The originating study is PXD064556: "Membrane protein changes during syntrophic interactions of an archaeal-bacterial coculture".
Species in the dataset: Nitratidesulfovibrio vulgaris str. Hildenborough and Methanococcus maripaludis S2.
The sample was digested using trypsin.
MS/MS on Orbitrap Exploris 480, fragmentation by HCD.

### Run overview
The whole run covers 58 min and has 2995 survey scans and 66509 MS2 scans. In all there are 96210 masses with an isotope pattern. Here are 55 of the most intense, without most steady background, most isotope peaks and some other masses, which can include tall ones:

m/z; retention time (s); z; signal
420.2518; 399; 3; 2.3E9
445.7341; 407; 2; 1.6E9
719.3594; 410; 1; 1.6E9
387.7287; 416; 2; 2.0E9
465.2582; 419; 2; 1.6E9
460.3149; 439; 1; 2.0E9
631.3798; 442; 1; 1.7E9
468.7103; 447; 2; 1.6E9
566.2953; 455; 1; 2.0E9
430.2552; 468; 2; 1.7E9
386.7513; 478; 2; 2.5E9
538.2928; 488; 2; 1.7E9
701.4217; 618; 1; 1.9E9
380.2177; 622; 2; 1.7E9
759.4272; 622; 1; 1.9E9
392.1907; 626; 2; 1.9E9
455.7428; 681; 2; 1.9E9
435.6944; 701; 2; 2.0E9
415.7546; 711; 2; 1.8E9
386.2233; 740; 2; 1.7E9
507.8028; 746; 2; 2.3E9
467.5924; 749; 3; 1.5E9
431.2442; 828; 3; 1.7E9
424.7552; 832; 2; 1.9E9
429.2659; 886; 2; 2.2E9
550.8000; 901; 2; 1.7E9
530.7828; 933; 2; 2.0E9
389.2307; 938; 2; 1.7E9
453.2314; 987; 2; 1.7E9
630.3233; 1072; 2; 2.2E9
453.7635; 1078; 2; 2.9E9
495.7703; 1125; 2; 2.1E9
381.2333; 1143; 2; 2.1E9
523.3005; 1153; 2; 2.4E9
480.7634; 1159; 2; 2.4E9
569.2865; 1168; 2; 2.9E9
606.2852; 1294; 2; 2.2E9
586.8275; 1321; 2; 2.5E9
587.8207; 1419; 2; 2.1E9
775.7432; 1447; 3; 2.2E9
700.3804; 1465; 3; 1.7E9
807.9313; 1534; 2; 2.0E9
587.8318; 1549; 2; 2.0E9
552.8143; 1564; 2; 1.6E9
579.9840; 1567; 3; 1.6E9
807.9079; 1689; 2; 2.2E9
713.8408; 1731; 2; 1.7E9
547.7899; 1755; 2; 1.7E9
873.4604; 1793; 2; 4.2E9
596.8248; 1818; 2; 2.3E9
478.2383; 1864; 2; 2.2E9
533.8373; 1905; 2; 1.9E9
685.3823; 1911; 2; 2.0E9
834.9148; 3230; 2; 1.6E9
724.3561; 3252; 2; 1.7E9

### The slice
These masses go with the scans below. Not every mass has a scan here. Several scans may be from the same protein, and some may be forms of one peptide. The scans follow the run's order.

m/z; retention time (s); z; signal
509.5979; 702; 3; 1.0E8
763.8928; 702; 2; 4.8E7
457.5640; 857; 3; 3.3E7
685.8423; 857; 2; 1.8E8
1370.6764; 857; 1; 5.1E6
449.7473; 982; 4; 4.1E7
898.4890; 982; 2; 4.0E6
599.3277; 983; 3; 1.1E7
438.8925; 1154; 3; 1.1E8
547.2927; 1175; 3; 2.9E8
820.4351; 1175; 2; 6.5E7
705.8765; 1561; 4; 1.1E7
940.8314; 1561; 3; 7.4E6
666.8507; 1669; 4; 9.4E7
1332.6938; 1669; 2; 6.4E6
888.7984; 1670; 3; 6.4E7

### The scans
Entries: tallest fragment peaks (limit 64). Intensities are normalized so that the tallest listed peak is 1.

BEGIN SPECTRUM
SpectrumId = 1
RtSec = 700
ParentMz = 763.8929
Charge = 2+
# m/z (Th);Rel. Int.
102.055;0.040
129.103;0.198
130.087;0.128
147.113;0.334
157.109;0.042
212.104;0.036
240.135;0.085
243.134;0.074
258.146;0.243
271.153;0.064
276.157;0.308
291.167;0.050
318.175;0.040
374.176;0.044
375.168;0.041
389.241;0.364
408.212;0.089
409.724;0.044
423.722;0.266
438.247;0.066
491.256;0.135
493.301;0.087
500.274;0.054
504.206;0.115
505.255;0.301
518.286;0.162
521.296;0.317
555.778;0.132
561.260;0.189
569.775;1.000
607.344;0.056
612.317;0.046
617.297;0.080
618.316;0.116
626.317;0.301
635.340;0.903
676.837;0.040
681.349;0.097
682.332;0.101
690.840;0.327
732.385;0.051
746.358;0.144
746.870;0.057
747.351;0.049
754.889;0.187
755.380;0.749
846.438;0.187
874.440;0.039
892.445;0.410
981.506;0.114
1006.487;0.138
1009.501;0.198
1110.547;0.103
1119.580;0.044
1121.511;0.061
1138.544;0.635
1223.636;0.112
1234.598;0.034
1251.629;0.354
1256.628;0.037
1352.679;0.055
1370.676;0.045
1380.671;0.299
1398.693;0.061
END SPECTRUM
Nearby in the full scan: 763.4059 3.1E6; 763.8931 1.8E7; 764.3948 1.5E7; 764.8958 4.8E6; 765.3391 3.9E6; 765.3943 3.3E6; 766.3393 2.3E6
Plausible peptides:
- RNHLNPNYELEK | very high, 99%
Protein: Methyl-coenzyme M reductase subunit gamma (mcrG, Q6LWZ6, Methanococcus maripaludis)
Marked peaks:
- y1, 147.113
- y2, 276.157
- y3, 389.241
- y4, 518.286
- y5, 681.349
- y7, 892.445
- y8, 1006.487
- y9, 1119.580
- y10, 1256.628
- y11, 1370.676
- b2, 271.153
- b3, 408.212
- b4, 521.296
- b5, 635.340
- b7, 846.438
- b7++, 423.722
- b8, 1009.501
- b8++, 505.255
- b9, 1138.544
- b9++, 569.775
- b10, 1251.629
- b10++, 626.317
- b11, 1380.671
- b11++, 690.840
- y1-H2O, 129.103
- y1-NH3, 130.087
- y2-H2O, 258.146
- y4-H2O, 500.274
- y7-H2O, 874.440
- y11-H2O++, 676.837
- b5-NH3, 618.316
- b9-NH3, 1121.511
- b9-NH3++, 561.260
- b10-NH3, 1234.598
- b11-NH3++, 682.332
- a4, 493.301
- a5, 607.344
- a8, 981.506
- a9, 1110.547
- a10, 1223.636
- a11, 1352.679
- prec-H2O++, 754.889
- prec-NH3++, 755.380
- internal NP, 212.104
- internal EL, 243.134
- internal PNY, 375.168
- internal PNYEL, 617.297
- Imm-E, 102.055

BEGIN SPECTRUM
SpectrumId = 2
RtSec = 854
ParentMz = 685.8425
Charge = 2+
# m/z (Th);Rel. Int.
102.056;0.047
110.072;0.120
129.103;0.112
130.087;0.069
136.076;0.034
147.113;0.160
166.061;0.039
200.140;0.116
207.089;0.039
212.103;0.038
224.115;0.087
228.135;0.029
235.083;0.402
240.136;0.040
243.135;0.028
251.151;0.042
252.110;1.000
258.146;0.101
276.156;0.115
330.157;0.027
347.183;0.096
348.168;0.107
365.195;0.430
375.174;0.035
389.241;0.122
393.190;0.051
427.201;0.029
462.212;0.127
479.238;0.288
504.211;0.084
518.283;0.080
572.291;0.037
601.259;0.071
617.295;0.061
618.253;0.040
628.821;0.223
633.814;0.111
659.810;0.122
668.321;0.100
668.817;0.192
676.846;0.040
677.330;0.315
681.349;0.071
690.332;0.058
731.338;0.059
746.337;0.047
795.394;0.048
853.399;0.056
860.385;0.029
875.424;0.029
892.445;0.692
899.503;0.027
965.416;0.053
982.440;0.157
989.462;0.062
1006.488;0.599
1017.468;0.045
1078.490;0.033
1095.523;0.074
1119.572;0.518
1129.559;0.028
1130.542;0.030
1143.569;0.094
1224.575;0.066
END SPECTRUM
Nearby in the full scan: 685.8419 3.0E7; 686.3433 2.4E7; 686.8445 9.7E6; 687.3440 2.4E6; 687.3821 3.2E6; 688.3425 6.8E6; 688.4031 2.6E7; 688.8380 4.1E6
Compared with scan 1, the neutral mass is about 156.10 Da lighter. The peaks in common include scan 1's y1, y2, y3, y4, y5, y7, y8 and y9. Moved by the same mass: scan 1's b3 to 252.110 (b2 here), b4 to 365.195 (b3 here), b5 to 479.238 (b4 here), b7 to 690.332 (b6 here), b8 to 853.399 (b7 here).
Plausible peptides:
- NHLNPNYELEK | very high, 99%
Protein: Methyl-coenzyme M reductase subunit gamma (mcrG, Q6LWZ6, Methanococcus maripaludis)
Marked peaks:
- y1, 147.113
- y2, 276.156
- y3, 389.241
- y4, 518.283
- y5, 681.349
- y6, 795.394
- y7, 892.445
- y8, 1006.488
- y9, 1119.572
- y10++, 628.821
- b2, 252.110
- b3, 365.195
- b4, 479.238
- b6, 690.332
- b7, 853.399
- b7++, 427.201
- b8, 982.440
- b9, 1095.523
- b10, 1224.575
- y1-H2O, 129.103
- y1-NH3, 130.087
- y2-H2O, 258.146
- y7-NH3, 875.424
- y8-NH3, 989.462
- b2-NH3, 235.083
- b3-H2O, 347.183
- b3-NH3, 348.168
- b4-NH3, 462.212
- b8-NH3, 965.416
- b9-NH3, 1078.490
- a2, 224.115
- prec-NH3++, 677.330
- internal LN-CO, 200.140
- internal NP, 212.103
- internal LN, 228.135
- internal EL, 243.135
- internal HL, 251.151
- internal PNYE, 504.211
- internal PNYEL, 617.295
- internal PNYELE, 746.337
- Imm-E, 102.056
- Imm-H, 110.072
- Imm-Y, 136.076

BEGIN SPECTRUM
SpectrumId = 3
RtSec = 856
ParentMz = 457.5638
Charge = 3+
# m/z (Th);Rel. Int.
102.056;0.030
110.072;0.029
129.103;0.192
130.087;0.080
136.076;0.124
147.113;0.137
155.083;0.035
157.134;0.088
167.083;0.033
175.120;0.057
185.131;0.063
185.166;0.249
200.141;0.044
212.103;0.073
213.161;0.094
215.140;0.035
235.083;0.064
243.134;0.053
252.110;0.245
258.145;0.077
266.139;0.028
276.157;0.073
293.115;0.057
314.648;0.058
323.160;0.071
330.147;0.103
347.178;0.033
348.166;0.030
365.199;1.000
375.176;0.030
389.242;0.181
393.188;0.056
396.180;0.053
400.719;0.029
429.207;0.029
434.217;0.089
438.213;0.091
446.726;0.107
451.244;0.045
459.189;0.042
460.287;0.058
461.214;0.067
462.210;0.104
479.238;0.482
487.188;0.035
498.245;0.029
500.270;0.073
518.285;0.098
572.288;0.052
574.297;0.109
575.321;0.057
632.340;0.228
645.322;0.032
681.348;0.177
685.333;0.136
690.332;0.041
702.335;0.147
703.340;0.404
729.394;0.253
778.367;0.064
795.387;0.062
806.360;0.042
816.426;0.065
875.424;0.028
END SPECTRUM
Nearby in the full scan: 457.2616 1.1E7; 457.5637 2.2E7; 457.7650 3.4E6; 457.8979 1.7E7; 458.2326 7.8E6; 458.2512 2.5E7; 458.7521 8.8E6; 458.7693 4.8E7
The same neutral mass as scan 2, at another charge and at about the same time. Recurring here: that scan's b4, b6, y1, y2, y3, y4, y5 and y6.
Plausible peptides:
- NHLNPNYELEK | very high, 99%
Protein: Methyl-coenzyme M reductase subunit gamma (mcrG, Q6LWZ6, Methanococcus maripaludis)
Marked peaks:
- y1, 147.113
- y2, 276.157
- y3, 389.242
- y4, 518.285
- y5, 681.348
- y6, 795.387
- y7++, 446.726
- b2, 252.110
- b3, 365.199
- b4, 479.238
- b6, 690.332
- y1-H2O, 129.103
- y1-NH3, 130.087
- y2-H2O, 258.145
- y4-H2O, 500.270
- y6-NH3, 778.367
- y7-NH3, 875.424
- y7-NH3++, 438.213
- b2-NH3, 235.083
- b3-NH3, 348.166
- b4-NH3, 462.210
- a4, 451.244
- internal NP, 212.103
- internal EL-CO, 215.140
- internal EL, 243.134
- internal YE, 293.115
- Imm-E, 102.056
- Imm-H, 110.072
- Imm-Y, 136.076
Further peaks fit a co-eluting peptide: LAPGDTALR/2 at m/z 457.26, with y1 175.120, b2 185.131, y4 460.287, y5 575.321, y6 632.340, y7 729.394

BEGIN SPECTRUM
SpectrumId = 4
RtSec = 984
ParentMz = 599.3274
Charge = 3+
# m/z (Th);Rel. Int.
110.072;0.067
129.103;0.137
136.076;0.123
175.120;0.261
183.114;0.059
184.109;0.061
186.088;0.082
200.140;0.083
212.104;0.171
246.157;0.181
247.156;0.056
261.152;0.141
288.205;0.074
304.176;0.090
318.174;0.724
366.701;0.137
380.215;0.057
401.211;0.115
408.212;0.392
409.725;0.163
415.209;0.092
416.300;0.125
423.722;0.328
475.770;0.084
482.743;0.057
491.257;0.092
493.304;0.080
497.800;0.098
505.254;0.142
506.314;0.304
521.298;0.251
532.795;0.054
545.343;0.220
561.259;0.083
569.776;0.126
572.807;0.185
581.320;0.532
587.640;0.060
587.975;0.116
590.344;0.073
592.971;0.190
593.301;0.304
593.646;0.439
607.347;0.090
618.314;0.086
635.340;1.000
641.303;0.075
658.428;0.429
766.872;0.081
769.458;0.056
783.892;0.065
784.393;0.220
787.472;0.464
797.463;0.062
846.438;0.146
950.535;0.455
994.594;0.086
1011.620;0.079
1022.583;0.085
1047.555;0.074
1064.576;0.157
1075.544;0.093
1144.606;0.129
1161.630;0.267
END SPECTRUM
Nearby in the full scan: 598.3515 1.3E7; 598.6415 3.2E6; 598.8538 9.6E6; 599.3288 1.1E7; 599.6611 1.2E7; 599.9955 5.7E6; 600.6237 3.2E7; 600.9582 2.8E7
Compared with scan 1, this peptide measures about 269.19 Da heavier. The peaks in common include scan 1's b3, b4, b5, b7, b7++, b8++ and b9++. Shifted by that mass: scan 1's y1 to 416.300 (y3 here), y2 to 545.343 (y4 here), y3 to 658.428 (y5 here), y4 to 787.472 (y6 here), y5 to 950.535 (y7 here).
Plausible peptides:
- RNHLNPNYELEKLR | very high, 99%
Protein: Methyl-coenzyme M reductase subunit gamma (mcrG, Q6LWZ6, Methanococcus maripaludis)
Marked peaks:
- y1, 175.120
- y2, 288.205
- y3, 416.300
- y4, 545.343
- y5, 658.428
- y6, 787.472
- y7, 950.535
- y7++, 475.770
- y8, 1064.576
- y8++, 532.795
- y9, 1161.630
- y9++, 581.320
- b3, 408.212
- b4, 521.298
- b4++, 261.152
- b5, 635.340
- b5++, 318.174
- b6++, 366.701
- b7, 846.438
- b7++, 423.722
- b8++, 505.254
- b9++, 569.776
- y3-NH3++, 200.140
- y6-H2O, 769.458
- y8-NH3, 1047.555
- y9-NH3, 1144.606
- y9-NH3++, 572.807
- b5-NH3, 618.314
- b7-NH3++, 415.209
- b9-NH3++, 561.259
- a3, 380.215
- a4, 493.304
- a5, 607.347
- prec-NH3+++, 593.646
- internal NP-CO, 184.109
- internal NP, 212.104
- Imm-H, 110.072
- Imm-Y, 136.076

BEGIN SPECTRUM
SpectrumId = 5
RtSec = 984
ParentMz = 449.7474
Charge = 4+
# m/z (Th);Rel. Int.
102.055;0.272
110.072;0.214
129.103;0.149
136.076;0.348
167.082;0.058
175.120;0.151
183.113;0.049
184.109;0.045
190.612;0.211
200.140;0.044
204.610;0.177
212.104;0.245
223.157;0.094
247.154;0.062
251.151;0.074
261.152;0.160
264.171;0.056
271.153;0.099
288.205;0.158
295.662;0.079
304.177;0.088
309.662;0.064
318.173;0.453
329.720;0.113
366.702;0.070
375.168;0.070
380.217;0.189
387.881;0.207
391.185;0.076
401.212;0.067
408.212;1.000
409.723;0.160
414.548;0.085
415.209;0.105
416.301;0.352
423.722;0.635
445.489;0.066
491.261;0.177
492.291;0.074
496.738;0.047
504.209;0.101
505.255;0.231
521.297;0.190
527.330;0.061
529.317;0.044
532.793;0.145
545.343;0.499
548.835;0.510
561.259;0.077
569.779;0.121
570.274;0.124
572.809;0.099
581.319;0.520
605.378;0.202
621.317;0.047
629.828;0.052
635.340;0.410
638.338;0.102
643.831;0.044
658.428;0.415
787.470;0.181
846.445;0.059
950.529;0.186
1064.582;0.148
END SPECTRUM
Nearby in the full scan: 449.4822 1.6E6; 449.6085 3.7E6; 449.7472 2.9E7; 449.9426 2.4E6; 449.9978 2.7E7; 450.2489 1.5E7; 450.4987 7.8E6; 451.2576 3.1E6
The same neutral mass as scan 4, at another charge and at about the same time. The peaks in common include that scan's y3, y4, y5, y6, y7, y8, y8++ and y9++.
Plausible peptides:
- RNHLNPNYELEKLR | very high, 99%
Protein: Methyl-coenzyme M reductase subunit gamma (mcrG, Q6LWZ6, Methanococcus maripaludis)
Marked peaks:
- y1, 175.120
- y2, 288.205
- y3, 416.301
- y4, 545.343
- y5, 658.428
- y5++, 329.720
- y6, 787.470
- y7, 950.529
- y8, 1064.582
- y8++, 532.793
- y9++, 581.319
- y9+++, 387.881
- y10++, 638.338
- b2, 271.153
- b3, 408.212
- b3++, 204.610
- b4, 521.297
- b4++, 261.152
- b5, 635.340
- b5++, 318.173
- b6++, 366.702
- b7, 846.445
- b7++, 423.722
- b8++, 505.255
- b9++, 569.779
- y3-NH3++, 200.140
- y4-H2O, 527.330
- y4-H2O++, 264.171
- y9-NH3++, 572.809
- y10-NH3++, 629.828
- b3-NH3, 391.185
- b5-NH3++, 309.662
- b7-NH3++, 415.209
- b8-NH3++, 496.738
- b9-NH3++, 561.259
- a3, 380.217
- prec-NH3++++, 445.489
- internal NP-CO, 184.109
- internal NP, 212.104
- internal HL-CO, 223.157
- internal HL, 251.151
- internal PNY, 375.168
- internal PNYE, 504.209
- Imm-E, 102.055
- Imm-H, 110.072
- Imm-Y, 136.076

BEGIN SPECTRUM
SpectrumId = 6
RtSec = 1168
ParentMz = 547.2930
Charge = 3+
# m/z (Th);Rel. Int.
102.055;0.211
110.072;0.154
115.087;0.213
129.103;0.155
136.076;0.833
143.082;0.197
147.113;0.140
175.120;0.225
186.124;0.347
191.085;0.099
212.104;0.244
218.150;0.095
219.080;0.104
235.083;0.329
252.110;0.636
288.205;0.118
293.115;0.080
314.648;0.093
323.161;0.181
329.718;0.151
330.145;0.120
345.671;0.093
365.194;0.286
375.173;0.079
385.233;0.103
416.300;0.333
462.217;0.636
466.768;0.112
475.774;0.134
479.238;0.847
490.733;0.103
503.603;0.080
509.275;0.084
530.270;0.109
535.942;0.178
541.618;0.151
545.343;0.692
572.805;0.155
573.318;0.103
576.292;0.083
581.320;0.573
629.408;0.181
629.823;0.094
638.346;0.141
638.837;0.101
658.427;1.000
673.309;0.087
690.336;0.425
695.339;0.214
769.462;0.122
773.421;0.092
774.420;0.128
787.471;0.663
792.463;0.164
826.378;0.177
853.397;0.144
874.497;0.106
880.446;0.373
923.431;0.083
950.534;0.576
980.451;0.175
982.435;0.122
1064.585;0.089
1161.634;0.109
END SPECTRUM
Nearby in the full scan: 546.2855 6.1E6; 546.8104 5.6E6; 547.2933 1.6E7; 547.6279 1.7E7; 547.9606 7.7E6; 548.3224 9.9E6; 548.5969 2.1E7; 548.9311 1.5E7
Compared with scan 4, this peptide measures about 156.10 Da lighter. The peaks in common include that scan's y4, y5, y6, y7, y7++, y8, y9 and y9++. Shifted by that mass, divided by the ion's charge: that scan's b3 to 252.110 (b2 here), b4 to 365.194 (b3 here), b5 to 479.238 (b4 here), b7 to 690.336 (b6 here), b7++ to 345.671 (b6++ here).
Plausible peptides:
- NHLNPNYELEKLR | very high, 99%
Protein: Methyl-coenzyme M reductase subunit gamma (mcrG, Q6LWZ6, Methanococcus maripaludis)
Marked peaks:
- y1, 175.120
- y2, 288.205
- y3, 416.300
- y4, 545.343
- y5, 658.427
- y5++, 329.718
- y6, 787.471
- y7, 950.534
- y7++, 475.774
- y8, 1064.585
- y9, 1161.634
- y9++, 581.320
- y10++, 638.346
- y12+++, 509.275
- b2, 252.110
- b3, 365.194
- b4, 479.238
- b5, 576.292
- b6, 690.336
- b6++, 345.671
- b7, 853.397
- b8, 982.435
- y6-H2O, 769.462
- y6-H2O++, 385.233
- y7-H2O++, 466.768
- y9-NH3++, 572.805
- y10-NH3++, 629.823
- b2-NH3, 235.083
- b6-NH3, 673.309
- prec-NH3+++, 541.618
- internal NP, 212.104
- internal YE, 293.115
- Imm-E, 102.055
- Imm-H, 110.072
- Imm-Y, 136.076

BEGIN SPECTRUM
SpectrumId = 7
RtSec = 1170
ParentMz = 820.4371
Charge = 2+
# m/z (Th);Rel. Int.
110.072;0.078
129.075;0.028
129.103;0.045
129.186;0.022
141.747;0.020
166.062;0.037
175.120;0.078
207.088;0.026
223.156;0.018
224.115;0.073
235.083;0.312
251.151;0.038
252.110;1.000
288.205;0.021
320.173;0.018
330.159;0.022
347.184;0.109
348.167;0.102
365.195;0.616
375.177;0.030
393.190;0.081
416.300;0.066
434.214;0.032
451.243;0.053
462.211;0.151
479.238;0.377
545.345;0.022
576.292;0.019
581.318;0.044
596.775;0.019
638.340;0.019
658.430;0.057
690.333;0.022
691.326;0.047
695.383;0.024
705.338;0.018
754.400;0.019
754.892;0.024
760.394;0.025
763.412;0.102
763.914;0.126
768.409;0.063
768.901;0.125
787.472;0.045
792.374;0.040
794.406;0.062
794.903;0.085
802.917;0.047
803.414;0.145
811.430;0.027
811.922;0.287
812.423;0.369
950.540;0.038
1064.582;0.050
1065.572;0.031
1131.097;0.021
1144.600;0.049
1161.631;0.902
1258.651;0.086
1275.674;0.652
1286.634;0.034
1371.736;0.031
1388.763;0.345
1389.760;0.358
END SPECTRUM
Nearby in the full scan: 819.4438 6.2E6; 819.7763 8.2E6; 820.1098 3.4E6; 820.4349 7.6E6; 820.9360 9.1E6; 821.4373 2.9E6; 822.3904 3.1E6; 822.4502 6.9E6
The same neutral mass as scan 6, at another charge and at about the same time. Recurring here: scan 6's y4, y5, y6, y7, y8, y9, y9++ and y10++.
Plausible peptides:
- NHLNPNYELEKLR | very high, 99%
Protein: Methyl-coenzyme M reductase subunit gamma (mcrG, Q6LWZ6, Methanococcus maripaludis)
Marked peaks:
- y1, 175.120
- y2, 288.205
- y3, 416.300
- y4, 545.345
- y5, 658.430
- y6, 787.472
- y7, 950.540
- y8, 1064.582
- y9, 1161.631
- y9++, 581.318
- y10, 1275.674
- y10++, 638.340
- y11, 1388.763
- y12++, 763.412
- b2, 252.110
- b3, 365.195
- b4, 479.238
- b5, 576.292
- b6, 690.333
- y9-NH3, 1144.600
- y10-NH3, 1258.651
- y11-NH3, 1371.736
- y12-H2O++, 754.400
- y12-NH3++, 754.892
- b2-NH3, 235.083
- b3-H2O, 347.184
- b3-NH3, 348.167
- b4-NH3, 462.211
- a2, 224.115
- a4, 451.243
- prec-H2O++, 811.430
- prec-NH3++, 811.922
- internal HL-CO, 223.156
- internal HL, 251.151
- Imm-H, 110.072
- y12++ isotope, 763.914
- prec-NH3++ isotope, 812.423
- y11 isotope, 1389.760

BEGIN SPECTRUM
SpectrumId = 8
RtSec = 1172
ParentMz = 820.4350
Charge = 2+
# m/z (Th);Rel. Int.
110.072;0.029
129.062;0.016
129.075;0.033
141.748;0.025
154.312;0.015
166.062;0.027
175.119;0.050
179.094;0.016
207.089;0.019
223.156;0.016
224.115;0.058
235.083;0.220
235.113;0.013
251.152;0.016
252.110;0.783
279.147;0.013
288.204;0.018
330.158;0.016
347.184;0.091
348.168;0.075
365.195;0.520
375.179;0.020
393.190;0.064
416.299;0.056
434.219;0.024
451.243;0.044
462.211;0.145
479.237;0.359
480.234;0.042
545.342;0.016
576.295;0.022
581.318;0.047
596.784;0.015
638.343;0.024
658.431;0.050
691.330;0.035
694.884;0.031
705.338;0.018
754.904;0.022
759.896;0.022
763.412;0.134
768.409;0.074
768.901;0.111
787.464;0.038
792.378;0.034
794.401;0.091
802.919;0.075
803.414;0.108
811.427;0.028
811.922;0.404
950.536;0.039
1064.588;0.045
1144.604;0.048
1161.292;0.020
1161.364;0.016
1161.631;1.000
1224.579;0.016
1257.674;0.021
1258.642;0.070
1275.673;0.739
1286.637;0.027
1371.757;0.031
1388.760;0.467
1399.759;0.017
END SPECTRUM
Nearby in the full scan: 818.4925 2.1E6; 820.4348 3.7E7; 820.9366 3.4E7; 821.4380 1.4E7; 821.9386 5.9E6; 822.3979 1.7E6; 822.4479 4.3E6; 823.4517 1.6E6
The same neutral mass as scan 6, in a different charge state and at about the same time. Recurring here: that scan's y3, y4, y5, y6, y7, y9, y9++ and y10++.
Plausible peptides:
- NHLNPNYELEKLR | very high, 99%
Protein: Methyl-coenzyme M reductase subunit gamma (mcrG, Q6LWZ6, Methanococcus maripaludis)
Marked peaks:
- y1, 175.119
- y2, 288.204
- y3, 416.299
- y4, 545.342
- y5, 658.431
- y6, 787.464
- y7, 950.536
- y9, 1161.631
- y9++, 581.318
- y10, 1275.673
- y10++, 638.343
- y11, 1388.760
- y11++, 694.884
- y12++, 763.412
- b2, 252.110
- b3, 365.195
- b4, 479.237
- b5, 576.295
- b10, 1224.579
- y9-NH3, 1144.604
- y10-H2O, 1257.674
- y10-NH3, 1258.642
- y12-NH3++, 754.904
- b2-NH3, 235.083
- b3-H2O, 347.184
- b3-NH3, 348.168
- b4-NH3, 462.211
- a2, 224.115
- a4, 451.243
- prec-H2O++, 811.427
- prec-NH3++, 811.922
- internal HL-CO, 223.156
- internal HL, 251.152
- Imm-H, 110.072

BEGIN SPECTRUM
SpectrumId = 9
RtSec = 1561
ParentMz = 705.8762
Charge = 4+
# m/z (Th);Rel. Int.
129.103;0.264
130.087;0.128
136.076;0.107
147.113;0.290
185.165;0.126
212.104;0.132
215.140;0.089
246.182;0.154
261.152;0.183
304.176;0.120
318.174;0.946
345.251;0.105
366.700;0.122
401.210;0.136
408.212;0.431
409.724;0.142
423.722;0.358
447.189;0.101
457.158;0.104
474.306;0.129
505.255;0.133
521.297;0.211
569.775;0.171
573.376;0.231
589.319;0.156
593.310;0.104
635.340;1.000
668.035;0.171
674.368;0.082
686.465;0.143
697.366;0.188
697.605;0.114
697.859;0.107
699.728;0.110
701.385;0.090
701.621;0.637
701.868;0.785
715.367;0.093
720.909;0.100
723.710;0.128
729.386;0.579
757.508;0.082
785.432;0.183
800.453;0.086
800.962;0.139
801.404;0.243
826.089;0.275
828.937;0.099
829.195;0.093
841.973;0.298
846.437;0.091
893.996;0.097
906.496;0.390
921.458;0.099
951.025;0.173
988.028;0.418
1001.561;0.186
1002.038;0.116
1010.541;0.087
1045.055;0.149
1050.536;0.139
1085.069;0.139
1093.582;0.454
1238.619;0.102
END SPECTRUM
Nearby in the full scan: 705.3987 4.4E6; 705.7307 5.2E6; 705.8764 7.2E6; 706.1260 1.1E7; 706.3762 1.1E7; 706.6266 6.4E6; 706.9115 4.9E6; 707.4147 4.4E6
Compared with scan 5, the neutral mass is about 1024.52 Da heavier. The peaks in common include scan 5's b4++, b5, b5++, b6++, b7, b7++, b8++ and b9++. Moved by the same mass, divided by the ion's charge: scan 5's y5++ to 841.973 (y14++ here), y8++ to 1045.055 (y17++ here), y9++ to 1093.582 (y18++ here), y9+++ to 729.386 (y18+++ here).
Plausible peptides:
- RNHLNPNYELEKLREIPDEDVVK | very high, 99%
Protein: Methyl-coenzyme M reductase subunit gamma (mcrG, Q6LWZ6, Methanococcus maripaludis)
Marked peaks:
- y1, 147.113
- y2, 246.182
- y3, 345.251
- y5, 589.319
- y7, 801.404
- y12++, 720.909
- y13++, 785.432
- y14++, 841.973
- y15++, 906.496
- y16++, 988.028
- y17++, 1045.055
- y18++, 1093.582
- y18+++, 729.386
- b3, 408.212
- b4, 521.297
- b4++, 261.152
- b5, 635.340
- b5++, 318.174
- b6++, 366.700
- b7, 846.437
- b7++, 423.722
- b8++, 505.255
- b9++, 569.775
- b16++, 1010.541
- b20++, 1238.619
- b20+++, 826.089
- y1-H2O, 129.103
- y1-NH3, 130.087
- y18-NH3++, 1085.069
- b6-NH3, 715.367
- b16-NH3++, 1002.038
- prec-NH3++++, 701.621
- internal NP, 212.104
- internal PDED, 457.158
- Imm-Y, 136.076
- prec-NH3++++ isotope, 701.868

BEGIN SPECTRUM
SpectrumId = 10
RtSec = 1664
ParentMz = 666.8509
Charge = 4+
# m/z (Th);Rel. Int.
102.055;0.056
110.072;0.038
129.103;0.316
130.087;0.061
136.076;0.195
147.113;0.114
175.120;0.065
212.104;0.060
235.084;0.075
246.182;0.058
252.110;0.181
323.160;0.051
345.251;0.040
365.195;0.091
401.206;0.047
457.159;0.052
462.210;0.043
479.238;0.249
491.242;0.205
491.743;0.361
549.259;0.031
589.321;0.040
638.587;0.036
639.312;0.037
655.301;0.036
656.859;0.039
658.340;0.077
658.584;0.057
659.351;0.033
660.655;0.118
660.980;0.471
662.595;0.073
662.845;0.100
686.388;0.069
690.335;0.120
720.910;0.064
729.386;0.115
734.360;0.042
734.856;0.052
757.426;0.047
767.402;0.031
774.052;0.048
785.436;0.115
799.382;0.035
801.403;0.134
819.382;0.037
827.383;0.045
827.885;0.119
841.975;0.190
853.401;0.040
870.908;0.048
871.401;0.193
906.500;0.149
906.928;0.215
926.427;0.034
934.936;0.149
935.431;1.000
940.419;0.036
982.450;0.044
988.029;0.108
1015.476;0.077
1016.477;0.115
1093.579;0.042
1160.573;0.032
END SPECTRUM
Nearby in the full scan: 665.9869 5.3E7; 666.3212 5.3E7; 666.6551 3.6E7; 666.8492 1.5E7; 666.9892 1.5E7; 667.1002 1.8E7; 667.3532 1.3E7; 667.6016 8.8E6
Compared with scan 9, the neutral mass is about 156.10 Da lighter. Recurring here: that scan's y7, y12++, y13++, y14++, y15++, y16++, y18++ and y18+++. Moved by the same mass, divided by the ion's charge: that scan's b3 to 252.110 (b2 here), b4 to 365.195 (b3 here), b5 to 479.238 (b4 here), b7 to 690.335 (b6 here), b20++ to 1160.573 (b19++ here).
Plausible peptides:
- NHLNPNYELEKLREIPDEDVVK | very high, 99%
Protein: Methyl-coenzyme M reductase subunit gamma (mcrG, Q6LWZ6, Methanococcus maripaludis)
Marked peaks:
- y1, 147.113
- y2, 246.182
- y3, 345.251
- y5, 589.321
- y7, 801.403
- y7++, 401.206
- y11++, 656.859
- y12++, 720.910
- y13++, 785.436
- y14++, 841.975
- y15++, 906.500
- y16++, 988.029
- y18++, 1093.579
- y18+++, 729.386
- y19+++, 767.402
- b2, 252.110
- b3, 365.195
- b4, 479.238
- b6, 690.335
- b7, 853.401
- b8, 982.450
- b19++, 1160.573
- b19+++, 774.052
- y1-H2O, 129.103
- y1-NH3, 130.087
- b2-NH3, 235.084
- b4-NH3, 462.210
- prec-NH3++++, 662.595
- internal PDED, 457.159
- internal PDEDVV, 655.301
- Imm-E, 102.055
- Imm-H, 110.072
- Imm-Y, 136.076
- prec-NH3++++ isotope, 662.845

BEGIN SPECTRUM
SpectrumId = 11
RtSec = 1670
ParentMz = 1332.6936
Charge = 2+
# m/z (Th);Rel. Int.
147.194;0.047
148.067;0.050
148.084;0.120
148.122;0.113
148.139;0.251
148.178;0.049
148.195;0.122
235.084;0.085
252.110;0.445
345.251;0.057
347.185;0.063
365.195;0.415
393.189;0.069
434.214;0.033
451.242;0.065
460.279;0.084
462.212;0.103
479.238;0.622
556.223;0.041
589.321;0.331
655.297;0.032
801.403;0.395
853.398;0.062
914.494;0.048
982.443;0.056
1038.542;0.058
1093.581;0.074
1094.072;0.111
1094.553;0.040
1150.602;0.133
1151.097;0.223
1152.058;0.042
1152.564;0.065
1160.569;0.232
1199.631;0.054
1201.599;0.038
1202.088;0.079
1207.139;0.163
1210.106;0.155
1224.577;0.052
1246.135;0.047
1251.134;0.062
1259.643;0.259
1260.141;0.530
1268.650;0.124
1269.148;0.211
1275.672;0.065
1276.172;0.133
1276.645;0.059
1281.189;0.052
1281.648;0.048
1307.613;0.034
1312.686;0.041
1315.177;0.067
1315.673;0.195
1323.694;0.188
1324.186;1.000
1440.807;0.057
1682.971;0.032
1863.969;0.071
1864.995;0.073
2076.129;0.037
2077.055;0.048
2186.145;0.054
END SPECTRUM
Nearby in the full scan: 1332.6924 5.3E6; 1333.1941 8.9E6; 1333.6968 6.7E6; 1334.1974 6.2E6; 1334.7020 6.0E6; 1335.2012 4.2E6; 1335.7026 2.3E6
Same neutral mass as scan 10, at another charge and at about the same time. Shared peaks include scan 10's b4, b7, b8, b19++, y3, y5, y7 and y18++.
Plausible peptides:
- NHLNPNYELEKLREIPDEDVVK | very high, 99%
Protein: Methyl-coenzyme M reductase subunit gamma (mcrG, Q6LWZ6, Methanococcus maripaludis)
Marked peaks:
- y3, 345.251
- y4, 460.279
- y5, 589.321
- y7, 801.403
- y8, 914.494
- y10, 1199.631
- y12, 1440.807
- y18, 2186.145
- y18++, 1093.581
- y19++, 1150.602
- y20++, 1207.139
- y21++, 1275.672
- b2, 252.110
- b3, 365.195
- b4, 479.238
- b7, 853.398
- b8, 982.443
- b10, 1224.577
- b15, 1863.969
- b17++, 1038.542
- b19++, 1160.569
- b20++, 1210.106
- b21++, 1259.643
- b2-NH3, 235.084
- b3-H2O, 347.185
- b4-NH3, 462.212
- b18-NH3++, 1094.553
- b19-NH3++, 1152.058
- b20-NH3++, 1201.599
- b21-NH3++, 1251.134
- a4, 451.242
- prec-H2O++, 1323.694
- prec-NH3++, 1324.186
- internal PDEDV, 556.223
- internal PDEDVV, 655.297
- y19++ isotope, 1151.097
- b19-NH3++ isotope, 1152.564
- b21++ isotope, 1260.141
- y21++ isotope, 1276.172

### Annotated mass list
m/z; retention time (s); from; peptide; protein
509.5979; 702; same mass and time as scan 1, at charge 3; RNHLNPNYELEK; mcrG
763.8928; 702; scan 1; RNHLNPNYELEK; mcrG
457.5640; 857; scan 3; NHLNPNYELEK; mcrG
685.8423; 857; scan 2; NHLNPNYELEK; mcrG
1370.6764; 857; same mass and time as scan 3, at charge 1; NHLNPNYELEK; mcrG
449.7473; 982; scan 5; RNHLNPNYELEKLR; mcrG
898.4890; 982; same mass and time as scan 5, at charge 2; RNHLNPNYELEKLR; mcrG
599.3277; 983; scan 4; RNHLNPNYELEKLR; mcrG
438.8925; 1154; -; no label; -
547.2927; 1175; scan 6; NHLNPNYELEKLR; mcrG
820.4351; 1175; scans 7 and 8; NHLNPNYELEKLR; mcrG
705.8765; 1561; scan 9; RNHLNPNYELEKLREIPDEDVVK; mcrG
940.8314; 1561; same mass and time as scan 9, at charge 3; RNHLNPNYELEKLREIPDEDVVK; mcrG
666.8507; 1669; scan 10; NHLNPNYELEKLREIPDEDVVK; mcrG
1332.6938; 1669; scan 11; NHLNPNYELEKLREIPDEDVVK; mcrG
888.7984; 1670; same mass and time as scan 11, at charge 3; NHLNPNYELEKLREIPDEDVVK; mcrG

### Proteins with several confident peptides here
- Scans 1, 2, 3, 4, 5, 6, 7, 8, 9, 10 and 11: 6 peptides of Methyl-coenzyme M reductase subunit gamma (mcrG, Q6LWZ6, Methanococcus maripaludis). These scans cover residues 19-41 of its 260 residues.